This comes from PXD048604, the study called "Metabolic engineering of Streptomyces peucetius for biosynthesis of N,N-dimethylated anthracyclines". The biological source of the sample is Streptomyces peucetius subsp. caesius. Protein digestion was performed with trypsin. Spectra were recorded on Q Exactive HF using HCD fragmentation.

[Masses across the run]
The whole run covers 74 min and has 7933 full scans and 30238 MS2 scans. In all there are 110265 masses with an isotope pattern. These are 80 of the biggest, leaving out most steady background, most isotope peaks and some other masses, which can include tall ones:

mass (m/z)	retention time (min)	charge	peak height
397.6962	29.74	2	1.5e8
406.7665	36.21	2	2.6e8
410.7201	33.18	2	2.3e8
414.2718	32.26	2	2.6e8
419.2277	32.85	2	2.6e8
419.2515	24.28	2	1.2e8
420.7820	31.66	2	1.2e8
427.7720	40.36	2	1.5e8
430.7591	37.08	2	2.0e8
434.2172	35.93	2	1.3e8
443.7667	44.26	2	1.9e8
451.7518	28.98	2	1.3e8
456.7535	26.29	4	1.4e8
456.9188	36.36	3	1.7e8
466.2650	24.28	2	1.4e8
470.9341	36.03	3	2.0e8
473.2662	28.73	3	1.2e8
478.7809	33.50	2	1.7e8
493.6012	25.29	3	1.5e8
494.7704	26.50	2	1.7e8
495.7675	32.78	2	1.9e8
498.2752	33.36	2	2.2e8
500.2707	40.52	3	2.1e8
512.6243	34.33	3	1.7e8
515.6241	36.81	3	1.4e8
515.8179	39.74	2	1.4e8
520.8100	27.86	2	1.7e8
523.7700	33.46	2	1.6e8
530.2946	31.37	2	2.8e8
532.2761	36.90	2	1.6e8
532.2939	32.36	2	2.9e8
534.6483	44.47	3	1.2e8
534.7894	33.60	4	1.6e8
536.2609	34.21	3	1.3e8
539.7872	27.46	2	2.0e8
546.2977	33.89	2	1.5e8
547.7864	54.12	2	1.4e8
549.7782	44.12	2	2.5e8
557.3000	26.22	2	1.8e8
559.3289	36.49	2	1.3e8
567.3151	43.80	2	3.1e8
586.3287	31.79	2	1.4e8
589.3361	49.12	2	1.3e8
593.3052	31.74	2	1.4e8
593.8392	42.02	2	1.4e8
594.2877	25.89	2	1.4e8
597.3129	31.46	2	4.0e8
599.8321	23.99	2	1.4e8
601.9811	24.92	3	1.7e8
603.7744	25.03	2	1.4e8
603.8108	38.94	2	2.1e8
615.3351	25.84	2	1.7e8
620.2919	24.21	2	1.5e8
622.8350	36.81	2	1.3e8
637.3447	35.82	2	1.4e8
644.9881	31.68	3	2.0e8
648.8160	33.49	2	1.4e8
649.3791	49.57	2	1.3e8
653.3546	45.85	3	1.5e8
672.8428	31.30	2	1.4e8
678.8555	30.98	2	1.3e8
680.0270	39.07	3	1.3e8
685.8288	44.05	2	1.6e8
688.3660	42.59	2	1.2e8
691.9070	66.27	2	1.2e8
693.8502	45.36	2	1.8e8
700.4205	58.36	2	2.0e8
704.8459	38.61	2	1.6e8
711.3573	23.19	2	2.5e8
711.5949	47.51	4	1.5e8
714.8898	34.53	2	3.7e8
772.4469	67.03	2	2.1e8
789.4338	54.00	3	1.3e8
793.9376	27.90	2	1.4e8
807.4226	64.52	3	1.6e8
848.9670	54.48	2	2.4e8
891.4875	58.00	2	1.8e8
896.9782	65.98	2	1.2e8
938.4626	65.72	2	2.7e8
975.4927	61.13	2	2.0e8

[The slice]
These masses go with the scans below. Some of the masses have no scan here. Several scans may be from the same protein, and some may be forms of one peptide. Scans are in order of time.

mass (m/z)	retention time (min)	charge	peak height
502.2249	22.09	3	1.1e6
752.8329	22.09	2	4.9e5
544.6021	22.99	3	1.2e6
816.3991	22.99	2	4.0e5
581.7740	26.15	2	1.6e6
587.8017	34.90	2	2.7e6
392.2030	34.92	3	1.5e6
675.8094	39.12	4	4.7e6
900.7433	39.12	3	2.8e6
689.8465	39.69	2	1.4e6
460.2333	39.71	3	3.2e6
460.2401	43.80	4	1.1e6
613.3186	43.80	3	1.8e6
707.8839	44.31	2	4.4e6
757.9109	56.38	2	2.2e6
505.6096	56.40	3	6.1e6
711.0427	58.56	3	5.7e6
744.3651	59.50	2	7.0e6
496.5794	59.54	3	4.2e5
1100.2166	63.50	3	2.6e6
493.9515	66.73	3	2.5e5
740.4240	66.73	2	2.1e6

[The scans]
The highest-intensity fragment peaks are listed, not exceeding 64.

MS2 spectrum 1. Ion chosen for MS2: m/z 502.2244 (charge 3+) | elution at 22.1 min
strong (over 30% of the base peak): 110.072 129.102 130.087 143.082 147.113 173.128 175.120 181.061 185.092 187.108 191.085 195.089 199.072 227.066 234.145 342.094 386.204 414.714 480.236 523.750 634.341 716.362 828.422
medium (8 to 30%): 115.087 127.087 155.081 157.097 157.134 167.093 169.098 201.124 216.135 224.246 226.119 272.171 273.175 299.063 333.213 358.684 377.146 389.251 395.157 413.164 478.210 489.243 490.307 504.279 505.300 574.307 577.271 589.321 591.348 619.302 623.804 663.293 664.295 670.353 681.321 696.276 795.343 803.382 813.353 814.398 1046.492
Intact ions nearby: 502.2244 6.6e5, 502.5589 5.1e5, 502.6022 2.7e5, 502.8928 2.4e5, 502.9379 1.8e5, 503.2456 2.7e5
Match: EDDVSMGHEATVSK
Estimated confidence: very strong
From: Fe-S cluster assembly protein SufB (sufB, A0ABY6I3C7)
Peak annotations:
m/z 110.072: Imm-H
m/z 129.102: y1-H2O
m/z 130.087: y1-NH3
m/z 147.113: y1
m/z 216.135: y2-H2O
m/z 227.066: b2-H2O
m/z 234.145: y2
m/z 333.213: y3
m/z 342.094: b3-H2O
m/z 386.204: y7^2+
m/z 414.714: y8^2+
m/z 480.236: y9^2+
m/z 505.300: y5
m/z 523.750: y10^2+
m/z 634.341: y6
m/z 828.422: y8
m/z 1046.492: y10

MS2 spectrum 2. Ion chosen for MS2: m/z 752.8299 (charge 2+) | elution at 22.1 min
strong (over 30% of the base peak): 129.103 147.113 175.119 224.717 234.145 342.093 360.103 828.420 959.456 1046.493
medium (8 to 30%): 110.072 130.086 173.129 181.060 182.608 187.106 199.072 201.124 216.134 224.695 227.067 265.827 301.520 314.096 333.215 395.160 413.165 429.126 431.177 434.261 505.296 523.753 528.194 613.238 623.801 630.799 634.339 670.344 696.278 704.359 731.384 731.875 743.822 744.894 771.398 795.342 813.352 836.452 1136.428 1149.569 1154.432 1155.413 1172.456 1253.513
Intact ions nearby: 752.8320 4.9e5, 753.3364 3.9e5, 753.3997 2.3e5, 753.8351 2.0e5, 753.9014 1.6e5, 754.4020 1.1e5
Same neutral mass as scan 1, in a different charge state and at about the same time. Recurring here: scan 1's y1, y2, y3, y5, y6, y8, y10 and y10^2+.
Match: EDDVSMGHEATVSK
Estimated confidence: strong
From: Fe-S cluster assembly protein SufB (sufB, A0ABY6I3C7)
Peak annotations:
m/z 110.072: Imm-H
m/z 129.103: y1-H2O
m/z 130.086: y1-NH3
m/z 147.113: y1
m/z 173.129: internal-TV-CO
m/z 187.106: internal-VS
m/z 201.124: internal-TV
m/z 216.134: y2-H2O
m/z 227.067: b2-H2O
m/z 234.145: y2
m/z 333.215: y3
m/z 342.093: b3-H2O
m/z 360.103: b3
m/z 434.261: y4
m/z 505.296: y5
m/z 523.753: y10^2+
m/z 528.194: b5-H2O
m/z 630.799: y12^2+
m/z 634.339: y6
m/z 743.822: parent-H2O^2+
m/z 771.398: y7
m/z 828.420: y8
m/z 959.456: y9
m/z 1046.493: y10
m/z 1154.432: b11-H2O
m/z 1172.456: b11
m/z 1253.513: b12-H2O

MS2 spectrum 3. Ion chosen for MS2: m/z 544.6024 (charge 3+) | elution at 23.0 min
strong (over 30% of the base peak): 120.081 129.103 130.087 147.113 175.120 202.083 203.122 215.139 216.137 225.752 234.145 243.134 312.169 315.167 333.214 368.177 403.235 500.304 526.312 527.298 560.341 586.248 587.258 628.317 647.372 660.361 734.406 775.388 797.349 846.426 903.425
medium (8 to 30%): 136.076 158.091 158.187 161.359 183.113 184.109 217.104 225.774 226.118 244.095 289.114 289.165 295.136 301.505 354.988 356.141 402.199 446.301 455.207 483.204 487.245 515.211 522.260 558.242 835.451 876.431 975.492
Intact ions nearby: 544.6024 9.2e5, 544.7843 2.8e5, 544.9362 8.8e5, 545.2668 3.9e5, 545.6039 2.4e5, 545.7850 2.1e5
Match: MVHM[Oxidation]APNTSSNIVSK
Estimated confidence: strong
Next best: M[Oxidation]VHMAPNTSSNIVSK (very weak)
Localization is not certain.
From: Fe-S cluster assembly protein SufB (sufB, A0ABY6I3C7)
Peak annotations under the best match:
m/z 129.103: y1-H2O
m/z 130.087: y1-NH3
m/z 147.113: y1
m/z 203.122: a2
m/z 215.139: y4-NH3^2+
m/z 216.137: y2-H2O
m/z 234.145: y2
m/z 289.114: internal-SSN
m/z 315.167: internal-SNI
m/z 333.214: y3
m/z 356.141: internal-HM[Oxidation]A
m/z 368.177: b3
m/z 402.199: internal-SSNI
m/z 446.301: y4
m/z 455.207: internal-VHM[Oxidation]A
m/z 515.211: b4
m/z 560.341: y5
m/z 586.248: b5
m/z 647.372: y6
m/z 734.406: y7
m/z 797.349: b7
m/z 835.451: y8

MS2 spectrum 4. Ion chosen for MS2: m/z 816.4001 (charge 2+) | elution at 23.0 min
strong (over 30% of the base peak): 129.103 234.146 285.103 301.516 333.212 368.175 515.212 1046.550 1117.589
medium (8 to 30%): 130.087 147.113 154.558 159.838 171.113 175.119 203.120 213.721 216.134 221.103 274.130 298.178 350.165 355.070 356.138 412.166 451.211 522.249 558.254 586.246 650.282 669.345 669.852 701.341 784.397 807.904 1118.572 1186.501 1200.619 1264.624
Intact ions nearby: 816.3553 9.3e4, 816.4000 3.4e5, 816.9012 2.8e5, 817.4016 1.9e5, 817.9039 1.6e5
The same neutral mass as scan 3, in a different charge state and at about the same time. Recurring here: that scan's b3, b4, b5, y1, y2 and y3.
Match: MVHM[Oxidation]APNTSSNIVSK
Estimated confidence: very strong
From: Fe-S cluster assembly protein SufB (sufB, A0ABY6I3C7)
Peak annotations:
m/z 129.103: y1-H2O
m/z 130.087: y1-NH3
m/z 147.113: y1
m/z 203.120: a2
m/z 216.134: y2-H2O
m/z 234.146: y2
m/z 285.103: internal-HM[Oxidation]
m/z 333.212: y3
m/z 350.165: b3-H2O
m/z 356.138: internal-HM[Oxidation]A
m/z 368.175: b3
m/z 451.211: b4-CH4SO
m/z 515.212: b4
m/z 522.249: b5-CH4SO
m/z 558.254: a5
m/z 586.246: b5
m/z 669.345: y13-CH4SO^2+
m/z 669.852: y13-CH4SO^2+ isotope
m/z 701.341: y13^2+
m/z 784.397: parent-CH4SO^2+
m/z 1046.550: y10
m/z 1117.589: y11
m/z 1186.501: b11
m/z 1200.619: y12-CH4SO
m/z 1264.624: y12

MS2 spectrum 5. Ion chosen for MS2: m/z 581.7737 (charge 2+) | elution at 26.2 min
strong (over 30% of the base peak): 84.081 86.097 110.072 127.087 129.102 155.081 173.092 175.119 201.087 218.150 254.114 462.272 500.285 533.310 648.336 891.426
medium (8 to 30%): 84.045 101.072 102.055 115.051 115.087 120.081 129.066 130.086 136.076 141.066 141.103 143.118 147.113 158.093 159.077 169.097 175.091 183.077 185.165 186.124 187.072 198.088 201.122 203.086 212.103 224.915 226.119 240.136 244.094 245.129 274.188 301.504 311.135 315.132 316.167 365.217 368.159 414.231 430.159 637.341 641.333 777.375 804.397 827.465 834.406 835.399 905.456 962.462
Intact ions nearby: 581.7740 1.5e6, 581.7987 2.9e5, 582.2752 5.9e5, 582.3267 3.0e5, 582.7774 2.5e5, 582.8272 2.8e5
Match: EAAGGEDAPFAK
Estimated confidence: very strong
Peak annotations:
m/z 84.045: Imm-E-H2O
m/z 84.081: Imm-K-NH3
m/z 101.072: internal-AG-CO
m/z 102.055: a1
m/z 115.051: internal-GG
m/z 120.081: Imm-F
m/z 129.066: internal-AG
m/z 129.102: y1-H2O
m/z 130.086: y1-NH3
m/z 141.103: internal-AP-CO
m/z 147.113: y1
m/z 159.077: internal-GE-CO
m/z 169.097: internal-AP
m/z 173.092: a2
m/z 183.077: b2-H2O
m/z 187.072: internal-GE
m/z 201.087: b2
m/z 201.122: y2-NH3
m/z 218.150: y2
m/z 244.094: internal-GGE
m/z 245.129: internal-PF
m/z 254.114: b3-H2O
m/z 311.135: b4-H2O
m/z 315.132: internal-AGGE
m/z 316.167: internal-APF
m/z 365.217: y3
m/z 368.159: b5-H2O
m/z 462.272: y4
m/z 533.310: y5
m/z 648.336: y6
m/z 777.375: y7
m/z 834.406: y8
m/z 891.426: y9
m/z 962.462: y10

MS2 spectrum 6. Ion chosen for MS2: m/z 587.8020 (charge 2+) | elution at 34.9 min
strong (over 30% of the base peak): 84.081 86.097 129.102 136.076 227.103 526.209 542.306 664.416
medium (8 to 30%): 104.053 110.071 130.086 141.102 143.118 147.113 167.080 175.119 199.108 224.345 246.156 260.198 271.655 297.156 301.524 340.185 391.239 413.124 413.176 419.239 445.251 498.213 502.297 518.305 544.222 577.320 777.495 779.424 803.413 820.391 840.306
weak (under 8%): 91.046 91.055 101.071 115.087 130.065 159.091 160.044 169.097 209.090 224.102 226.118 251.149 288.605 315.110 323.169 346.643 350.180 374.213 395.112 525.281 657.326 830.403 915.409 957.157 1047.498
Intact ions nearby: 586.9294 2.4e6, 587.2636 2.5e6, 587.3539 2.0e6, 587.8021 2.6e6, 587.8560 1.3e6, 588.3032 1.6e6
Match: KNEPEWMLK
Estimated confidence: strong
From: Fe-S cluster assembly protein SufB (sufB, A0ABY6I3C7)
Peak annotations:
m/z 84.081: Imm-K-NH3
m/z 86.097: Imm-L/I
m/z 104.053: Imm-M
m/z 129.102: y1-H2O
m/z 130.086: y1-NH3
m/z 147.113: y1
m/z 159.091: Imm-W
m/z 226.118: b2-NH3
m/z 260.198: y2
m/z 374.213: y3-NH3
m/z 391.239: y3
m/z 577.320: y4
m/z 803.413: y6
m/z 915.409: b7

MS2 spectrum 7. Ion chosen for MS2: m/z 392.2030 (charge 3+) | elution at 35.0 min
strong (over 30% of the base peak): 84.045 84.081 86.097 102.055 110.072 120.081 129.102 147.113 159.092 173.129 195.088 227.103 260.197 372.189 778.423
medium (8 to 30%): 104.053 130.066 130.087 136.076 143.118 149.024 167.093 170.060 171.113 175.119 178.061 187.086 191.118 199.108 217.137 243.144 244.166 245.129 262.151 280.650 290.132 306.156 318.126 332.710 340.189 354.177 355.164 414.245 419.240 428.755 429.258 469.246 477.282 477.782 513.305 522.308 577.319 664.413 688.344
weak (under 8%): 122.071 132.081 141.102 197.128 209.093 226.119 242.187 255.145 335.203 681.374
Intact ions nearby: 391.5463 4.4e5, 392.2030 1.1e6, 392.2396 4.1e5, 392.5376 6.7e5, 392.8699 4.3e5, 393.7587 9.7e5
Same neutral mass as scan 6, in a different charge state and at about the same time. The peaks in common include that scan's y1, y2 and y4.
Match: KNEPEWMLK
Estimated confidence: very strong
From: Fe-S cluster assembly protein SufB (sufB, A0ABY6I3C7)
Peak annotations:
m/z 84.045: Imm-E-H2O
m/z 84.081: Imm-K-NH3
m/z 86.097: Imm-L/I
m/z 102.055: Imm-E
m/z 104.053: Imm-M
m/z 129.102: y1-H2O
m/z 130.087: y1-NH3
m/z 147.113: y1
m/z 159.092: Imm-W
m/z 226.119: b2-NH3
m/z 242.187: y2-H2O
m/z 243.144: b2
m/z 260.197: y2
m/z 280.650: y4-NH3^2+
m/z 354.177: b3-H2O
m/z 355.164: b3-NH3
m/z 372.189: b3
m/z 469.246: b4
m/z 577.319: y4
m/z 688.344: y5-H2O

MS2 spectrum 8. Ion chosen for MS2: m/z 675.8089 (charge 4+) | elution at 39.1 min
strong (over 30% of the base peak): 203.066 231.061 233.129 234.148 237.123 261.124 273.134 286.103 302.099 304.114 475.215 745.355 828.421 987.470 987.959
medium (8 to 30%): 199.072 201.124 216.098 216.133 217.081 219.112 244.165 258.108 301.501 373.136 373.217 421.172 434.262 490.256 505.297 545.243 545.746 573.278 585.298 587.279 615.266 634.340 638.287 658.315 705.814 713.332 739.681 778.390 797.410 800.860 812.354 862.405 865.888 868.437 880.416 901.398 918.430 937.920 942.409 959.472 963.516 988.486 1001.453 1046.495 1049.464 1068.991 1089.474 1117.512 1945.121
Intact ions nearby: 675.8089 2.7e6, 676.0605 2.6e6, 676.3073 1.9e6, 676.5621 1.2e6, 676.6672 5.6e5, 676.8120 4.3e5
Compared with scan 1, the neutral mass is about 1195.56 Da heavier. Shared peaks include that scan's y2, y5, y6, y8 and y10.
Match: SDTYPYVDVREDDVSMGHEATVSK
Estimated confidence: very strong
From: Fe-S cluster assembly protein SufB (sufB, A0ABY6I3C7)
Peak annotations:
m/z 203.066: b2
m/z 216.133: y2-H2O
m/z 234.148: y2
m/z 286.103: b3-H2O
m/z 304.114: b3
m/z 434.262: y4
m/z 475.215: internal-PYVD
m/z 505.297: y5
m/z 573.278: y11^2+
m/z 587.279: y16^3+
m/z 634.340: y6
m/z 745.355: y20^3+
m/z 828.421: y8
m/z 880.416: y16^2+
m/z 937.920: y17^2+
m/z 959.472: y9
m/z 987.470: y18^2+
m/z 1046.495: y10
m/z 1068.991: y19^2+
m/z 1089.474: b19-H2O^2+
m/z 1117.512: y20^2+

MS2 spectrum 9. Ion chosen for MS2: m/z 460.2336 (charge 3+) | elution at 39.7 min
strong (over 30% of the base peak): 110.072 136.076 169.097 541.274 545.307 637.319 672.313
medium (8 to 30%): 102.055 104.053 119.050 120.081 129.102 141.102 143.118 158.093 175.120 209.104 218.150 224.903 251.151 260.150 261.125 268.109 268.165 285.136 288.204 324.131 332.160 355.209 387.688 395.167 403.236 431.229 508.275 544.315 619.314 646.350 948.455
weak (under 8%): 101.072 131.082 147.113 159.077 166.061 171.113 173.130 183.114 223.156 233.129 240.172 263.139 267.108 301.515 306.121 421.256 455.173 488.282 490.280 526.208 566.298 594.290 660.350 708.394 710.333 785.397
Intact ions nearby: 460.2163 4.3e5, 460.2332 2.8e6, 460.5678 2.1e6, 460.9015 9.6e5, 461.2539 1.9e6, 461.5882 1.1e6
Match: YPAVYLMGEHAK
Estimated confidence: very strong
From: Fe-S cluster assembly protein SufB (sufB, A0ABY6I3C7)
Peak annotations:
m/z 102.055: Imm-E
m/z 104.053: Imm-M
m/z 110.072: Imm-H
m/z 129.102: y1-H2O
m/z 136.076: Imm-Y
m/z 147.113: y1
m/z 218.150: y2
m/z 233.129: a2
m/z 261.125: b2
m/z 268.165: internal-PAV
m/z 306.121: internal-GEH-H2O
m/z 324.131: internal-GEH
m/z 332.160: b3
m/z 355.209: y3
m/z 395.167: internal-GEHA
m/z 403.236: a4
m/z 431.229: b4
m/z 455.173: internal-MGEH
m/z 541.274: y5
m/z 544.315: internal-PAVYL
m/z 566.298: a5
m/z 594.290: b5
m/z 672.313: y6
m/z 785.397: y7
m/z 948.455: y8

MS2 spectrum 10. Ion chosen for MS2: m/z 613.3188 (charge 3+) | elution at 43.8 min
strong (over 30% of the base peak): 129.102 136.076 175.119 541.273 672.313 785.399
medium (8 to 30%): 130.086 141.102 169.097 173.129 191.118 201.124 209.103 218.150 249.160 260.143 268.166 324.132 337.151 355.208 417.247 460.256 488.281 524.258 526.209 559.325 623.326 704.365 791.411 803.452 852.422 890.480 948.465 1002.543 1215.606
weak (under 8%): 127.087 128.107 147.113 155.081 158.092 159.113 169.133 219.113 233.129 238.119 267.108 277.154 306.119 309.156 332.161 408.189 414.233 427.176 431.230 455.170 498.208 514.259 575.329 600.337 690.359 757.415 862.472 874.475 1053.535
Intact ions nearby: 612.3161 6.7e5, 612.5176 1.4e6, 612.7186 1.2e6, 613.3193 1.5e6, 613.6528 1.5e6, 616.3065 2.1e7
Against scan 9, the neutral mass is about 459.26 Da heavier. Shared peaks include that scan's y1, y2, y3, y5, y6, y7 and y8. Moved by the same mass: that scan's b3 to 791.411 (b7 here), b4 to 890.480 (b8 here), b5 to 1053.535 (b9 here).
Match: VTMKYPAVYLMGEHAK
Estimated confidence: very strong
From: Fe-S cluster assembly protein SufB (sufB, A0ABY6I3C7)
Peak annotations:
m/z 129.102: y1-H2O
m/z 130.086: y1-NH3
m/z 136.076: Imm-Y
m/z 141.102: internal-PA-CO
m/z 147.113: y1
m/z 169.097: internal-PA
m/z 173.129: a2
m/z 201.124: b2
m/z 209.103: internal-HA
m/z 218.150: y2
m/z 249.160: internal-YL-CO
m/z 260.143: internal-MK
m/z 267.108: internal-EH
m/z 268.166: internal-PAV
m/z 277.154: internal-YL
m/z 306.119: internal-GEH-H2O
m/z 324.132: internal-GEH
m/z 332.161: b3
m/z 355.208: y3
m/z 431.230: internal-YPAV
m/z 455.170: internal-MGEH
m/z 460.256: b4
m/z 541.273: y5
m/z 623.326: b5
m/z 672.313: y6
m/z 785.399: y7
m/z 791.411: b7
m/z 890.480: b8
m/z 948.465: y8
m/z 1053.535: b9
m/z 1215.606: y11

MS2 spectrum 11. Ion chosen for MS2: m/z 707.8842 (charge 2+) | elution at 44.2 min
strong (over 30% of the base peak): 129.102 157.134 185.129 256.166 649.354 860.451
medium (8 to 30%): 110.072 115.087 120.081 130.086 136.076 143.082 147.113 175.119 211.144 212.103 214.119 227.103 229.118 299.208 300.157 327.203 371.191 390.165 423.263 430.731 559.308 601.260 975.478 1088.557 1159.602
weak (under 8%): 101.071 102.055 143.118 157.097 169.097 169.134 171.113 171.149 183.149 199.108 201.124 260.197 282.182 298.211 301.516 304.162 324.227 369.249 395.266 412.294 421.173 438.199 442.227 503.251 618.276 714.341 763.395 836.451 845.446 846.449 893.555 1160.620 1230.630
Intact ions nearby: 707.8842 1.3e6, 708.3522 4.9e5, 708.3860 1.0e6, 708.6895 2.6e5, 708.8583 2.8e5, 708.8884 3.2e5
Match: LAAALDPNPEYLK
Estimated confidence: very strong
Peak annotations:
m/z 102.055: Imm-E
m/z 115.087: internal-AA-CO
m/z 129.102: y1-H2O
m/z 130.086: y1-NH3
m/z 136.076: Imm-Y
m/z 143.082: internal-AA
m/z 147.113: y1
m/z 157.134: a2
m/z 185.129: b2
m/z 199.108: internal-PE-CO
m/z 201.124: internal-LD-CO
m/z 212.103: internal-PN
m/z 214.119: internal-AAA
m/z 227.103: internal-PE
m/z 229.118: internal-LD
m/z 256.166: b3
m/z 260.197: y2
m/z 299.208: a4
m/z 300.157: internal-ALD
m/z 327.203: b4
m/z 371.191: internal-AALD
m/z 390.165: internal-PEY
m/z 423.263: y3
m/z 430.731: y7^2+
m/z 438.199: internal-PNPE
m/z 503.251: internal-PEYL
m/z 601.260: internal-PNPEY
m/z 649.354: y5
m/z 714.341: internal-PNPEYL
m/z 763.395: y6
m/z 845.446: b9-H2O
m/z 860.451: y7
m/z 975.478: y8
m/z 1088.557: y9
m/z 1159.602: y10
m/z 1230.630: y11

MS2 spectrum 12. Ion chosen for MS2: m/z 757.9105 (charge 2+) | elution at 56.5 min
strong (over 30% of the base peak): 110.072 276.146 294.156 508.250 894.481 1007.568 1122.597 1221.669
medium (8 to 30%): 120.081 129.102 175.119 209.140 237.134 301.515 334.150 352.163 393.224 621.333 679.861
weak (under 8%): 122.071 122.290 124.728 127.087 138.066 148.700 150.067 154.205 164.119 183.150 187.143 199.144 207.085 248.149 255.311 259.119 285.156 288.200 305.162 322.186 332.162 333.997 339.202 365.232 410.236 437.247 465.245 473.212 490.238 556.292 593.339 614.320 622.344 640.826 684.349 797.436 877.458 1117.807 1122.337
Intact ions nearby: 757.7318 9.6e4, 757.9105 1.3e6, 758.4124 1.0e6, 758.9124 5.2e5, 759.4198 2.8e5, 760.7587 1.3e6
Match: GVHVDIPLQAYFR
Estimated confidence: very strong
From: Fe-S cluster assembly protein SufB (sufB, A0ABY6I3C7)
Peak annotations:
m/z 110.072: Imm-H
m/z 120.081: Imm-F
m/z 129.102: a2
m/z 175.119: y1
m/z 209.140: internal-VH-CO
m/z 237.134: internal-VH
m/z 276.146: b3-H2O
m/z 294.156: b3
m/z 305.162: y2-NH3
m/z 322.186: y2
m/z 339.202: internal-PLQ
m/z 352.163: internal-HVD
m/z 365.232: a4
m/z 393.224: b4
m/z 465.245: internal-HVDI
m/z 490.238: b5-H2O
m/z 508.250: b5
m/z 556.292: y4
m/z 593.339: a6
m/z 621.333: b6
m/z 679.861: y11^2+
m/z 684.349: y5
m/z 797.436: y6
m/z 877.458: y7-NH3
m/z 894.481: y7
m/z 1007.568: y8
m/z 1122.597: y9
m/z 1221.669: y10

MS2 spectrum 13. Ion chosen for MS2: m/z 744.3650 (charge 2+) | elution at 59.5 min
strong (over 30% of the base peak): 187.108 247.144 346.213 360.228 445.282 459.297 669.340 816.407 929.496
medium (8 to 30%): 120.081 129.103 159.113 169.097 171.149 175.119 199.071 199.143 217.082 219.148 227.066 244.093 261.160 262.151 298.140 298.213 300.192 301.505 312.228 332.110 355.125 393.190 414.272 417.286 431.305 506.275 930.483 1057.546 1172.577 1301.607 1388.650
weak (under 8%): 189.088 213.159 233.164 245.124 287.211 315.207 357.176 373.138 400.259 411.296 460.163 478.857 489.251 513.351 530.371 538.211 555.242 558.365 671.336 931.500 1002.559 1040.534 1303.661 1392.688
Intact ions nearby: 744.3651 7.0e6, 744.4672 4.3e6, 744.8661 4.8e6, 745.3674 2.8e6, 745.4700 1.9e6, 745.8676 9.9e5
Match: VSEDQLFYLMSR
Estimated confidence: very strong
From: Fe-S cluster assembly protein SufB (sufB, A0ABY6I3C7)
Peak annotations:
m/z 120.081: Imm-F
m/z 159.113: a2
m/z 169.097: b2-H2O
m/z 175.119: y1
m/z 187.108: b2
m/z 245.124: y2-NH3
m/z 262.151: y2
m/z 298.140: b3-H2O
m/z 332.110: internal-SED
m/z 355.125: internal-EDQ-H2O
m/z 357.176: internal-DQL
m/z 373.138: internal-EDQ
m/z 393.190: y3
m/z 489.251: y4-NH3
m/z 506.275: y4
m/z 669.340: y5
m/z 816.407: y6
m/z 929.496: y7
m/z 1040.534: y8-NH3
m/z 1057.546: y8
m/z 1172.577: y9
m/z 1301.607: y10
m/z 1388.650: y11

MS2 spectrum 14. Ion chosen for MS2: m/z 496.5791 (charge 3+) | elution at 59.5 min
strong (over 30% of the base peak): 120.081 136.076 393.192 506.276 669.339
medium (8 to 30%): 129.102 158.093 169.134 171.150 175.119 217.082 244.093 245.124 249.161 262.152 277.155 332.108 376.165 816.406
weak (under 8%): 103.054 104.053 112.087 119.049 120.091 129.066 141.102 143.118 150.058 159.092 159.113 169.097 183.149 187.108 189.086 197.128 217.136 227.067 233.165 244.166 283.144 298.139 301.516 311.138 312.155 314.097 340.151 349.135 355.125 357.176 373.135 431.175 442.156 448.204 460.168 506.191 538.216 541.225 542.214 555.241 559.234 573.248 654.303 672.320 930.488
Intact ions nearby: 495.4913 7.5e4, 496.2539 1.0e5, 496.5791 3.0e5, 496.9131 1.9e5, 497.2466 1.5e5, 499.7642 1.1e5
The same neutral mass as scan 13, in a different charge state and at about the same time. The peaks in common include scan 13's b2, y1, y2, y3, y4, y5 and y6.
Match: VSEDQLFYLMSR
Estimated confidence: very strong
From: Fe-S cluster assembly protein SufB (sufB, A0ABY6I3C7)
Peak annotations:
m/z 104.053: Imm-M
m/z 112.087: Imm-R-NH3
m/z 120.081: Imm-F
m/z 136.076: Imm-Y
m/z 158.093: y1-NH3
m/z 159.113: a2
m/z 169.097: b2-H2O
m/z 175.119: y1
m/z 187.108: b2
m/z 189.086: internal-SE-CO
m/z 217.082: internal-SE
m/z 244.093: internal-DQ
m/z 245.124: y2-NH3
m/z 249.161: internal-YL-CO
m/z 262.152: y2
m/z 277.155: internal-YL
m/z 283.144: internal-FY-CO
m/z 298.139: b3-H2O
m/z 311.138: internal-FY
m/z 314.097: internal-SED-H2O
m/z 332.108: internal-SED
m/z 355.125: internal-EDQ-H2O
m/z 357.176: internal-DQL
m/z 373.135: internal-EDQ
m/z 376.165: y3-NH3
m/z 393.192: y3
m/z 431.175: b4
m/z 460.168: internal-SEDQ
m/z 506.276: y4
m/z 541.225: b5-H2O
m/z 542.214: b5-NH3
m/z 559.234: b5
m/z 654.303: b6-H2O
m/z 669.339: y5
m/z 672.320: b6
m/z 816.406: y6

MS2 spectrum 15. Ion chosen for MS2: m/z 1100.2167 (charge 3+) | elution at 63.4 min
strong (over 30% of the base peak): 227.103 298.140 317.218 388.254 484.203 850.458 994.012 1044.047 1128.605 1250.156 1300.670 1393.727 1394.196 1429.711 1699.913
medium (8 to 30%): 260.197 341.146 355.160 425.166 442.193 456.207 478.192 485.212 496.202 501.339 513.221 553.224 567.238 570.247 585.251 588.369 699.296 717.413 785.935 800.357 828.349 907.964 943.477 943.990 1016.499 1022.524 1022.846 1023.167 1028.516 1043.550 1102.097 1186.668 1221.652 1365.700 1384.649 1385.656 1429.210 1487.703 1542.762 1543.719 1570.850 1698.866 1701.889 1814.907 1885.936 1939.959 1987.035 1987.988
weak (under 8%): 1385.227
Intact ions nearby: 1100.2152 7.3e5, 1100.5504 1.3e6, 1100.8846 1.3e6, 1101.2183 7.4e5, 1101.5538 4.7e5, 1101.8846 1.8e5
Match: TNPEAGETGWGLVTADEPMRPGTTLESLAGLK
Estimated confidence: very strong
Peak annotations:
m/z 227.103: internal-PE
m/z 260.197: y2
m/z 298.140: internal-PEA
m/z 317.218: y3
m/z 341.146: internal-NPE
m/z 355.160: internal-PEAG
m/z 388.254: y4
m/z 425.166: b4-NH3
m/z 442.193: b4
m/z 484.203: internal-PEAGE
m/z 496.202: b5-NH3
m/z 501.339: y5
m/z 513.221: b5
m/z 553.224: b6-NH3
m/z 570.247: b6
m/z 585.251: internal-PEAGET
m/z 588.369: y6
m/z 699.296: b7
m/z 717.413: y7
m/z 785.935: y15^2+
m/z 800.357: b8
m/z 850.458: y16^2+
m/z 907.964: y17^2+
m/z 943.477: y18^2+
m/z 994.012: y19^2+
m/z 1028.516: y30^3+
m/z 1043.550: y20^2+
m/z 1044.047: y20^2+ isotope
m/z 1128.605: y22^2+
m/z 1186.668: y12
m/z 1221.652: y23^2+
m/z 1250.156: y24^2+
m/z 1300.670: y25^2+
m/z 1393.727: y27^2+
m/z 1429.210: y28^2+
m/z 1429.711: y28^2+ isotope
m/z 1570.850: y15
m/z 1699.913: y16
m/z 1814.907: y17
m/z 1885.936: y18
m/z 1987.035: y19

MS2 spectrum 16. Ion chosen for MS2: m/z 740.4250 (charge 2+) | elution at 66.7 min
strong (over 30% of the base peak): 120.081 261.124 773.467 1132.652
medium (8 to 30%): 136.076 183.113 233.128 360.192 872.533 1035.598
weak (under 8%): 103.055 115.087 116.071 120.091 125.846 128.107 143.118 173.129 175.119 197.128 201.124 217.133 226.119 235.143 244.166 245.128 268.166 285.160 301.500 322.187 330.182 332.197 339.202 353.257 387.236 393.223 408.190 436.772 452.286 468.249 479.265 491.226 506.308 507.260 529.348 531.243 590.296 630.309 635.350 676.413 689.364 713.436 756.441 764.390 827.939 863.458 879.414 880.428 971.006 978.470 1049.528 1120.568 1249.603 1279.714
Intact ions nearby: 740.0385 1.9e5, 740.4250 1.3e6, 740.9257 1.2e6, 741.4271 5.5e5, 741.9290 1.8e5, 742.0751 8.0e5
Match: VTFPYVPGLLAFR
Estimated confidence: very strong
Peak annotations:
m/z 120.081: Imm-F
m/z 136.076: Imm-Y
m/z 173.129: a2
m/z 175.119: y1
m/z 183.113: b2-H2O
m/z 197.128: internal-VP
m/z 201.124: b2
m/z 217.133: internal-FP-CO
m/z 233.128: internal-PY-CO
m/z 245.128: internal-FP
m/z 261.124: internal-PY
m/z 268.166: internal-PGL
m/z 322.187: y2
m/z 330.182: b3-H2O
m/z 332.197: internal-LAF
m/z 360.192: internal-PYV
m/z 387.236: y7^2+
m/z 393.223: y3
m/z 408.190: internal-FPY
m/z 436.772: y8^2+
m/z 452.286: internal-PGLLA
m/z 506.308: y4
m/z 507.260: internal-FPYV
m/z 590.296: b5-H2O
m/z 676.413: y6
m/z 689.364: b6-H2O
m/z 756.441: y7-NH3
m/z 773.467: y7
m/z 872.533: y8
m/z 1035.598: y9
m/z 1132.652: y10
m/z 1279.714: y11

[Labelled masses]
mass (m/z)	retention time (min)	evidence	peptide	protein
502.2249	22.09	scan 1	EDDVSMGHEATVSK	sufB
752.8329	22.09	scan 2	EDDVSMGHEATVSK	sufB
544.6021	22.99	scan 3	MVHM[Oxidation]APNTSSNIVSK (site uncertain)	sufB
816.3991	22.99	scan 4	MVHM[Oxidation]APNTSSNIVSK	sufB
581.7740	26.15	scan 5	EAAGGEDAPFAK	-
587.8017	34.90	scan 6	KNEPEWMLK	sufB
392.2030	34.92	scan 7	KNEPEWMLK	sufB
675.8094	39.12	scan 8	SDTYPYVDVREDDVSMGHEATVSK	sufB
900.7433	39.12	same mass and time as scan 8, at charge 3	SDTYPYVDVREDDVSMGHEATVSK	sufB
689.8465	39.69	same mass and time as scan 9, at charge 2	YPAVYLMGEHAK	sufB
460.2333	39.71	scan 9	YPAVYLMGEHAK	sufB
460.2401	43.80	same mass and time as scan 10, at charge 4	VTMKYPAVYLMGEHAK	sufB
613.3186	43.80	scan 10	VTMKYPAVYLMGEHAK	sufB
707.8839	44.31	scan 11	LAAALDPNPEYLK	-
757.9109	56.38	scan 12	GVHVDIPLQAYFR	sufB
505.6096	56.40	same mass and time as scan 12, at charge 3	GVHVDIPLQAYFR	sufB
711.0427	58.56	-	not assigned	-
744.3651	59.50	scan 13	VSEDQLFYLMSR	sufB
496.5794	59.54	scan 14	VSEDQLFYLMSR	sufB
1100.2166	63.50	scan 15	TNPEAGETGWGLVTADEPMRPGTTLESLAGLK	-
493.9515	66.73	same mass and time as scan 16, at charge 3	VTFPYVPGLLAFR	-
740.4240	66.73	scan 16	VTFPYVPGLLAFR	-

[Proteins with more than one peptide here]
- Scans 1, 2, 3, 4, 6, 7, 8, 9, 10, 12, 13 and 14: 8 peptides of Fe-S cluster assembly protein SufB (sufB, A0ABY6I3C7). These scans cover residues 48-56, 199-211, 303-318, 339-353 and 394-429 of its 473 residues.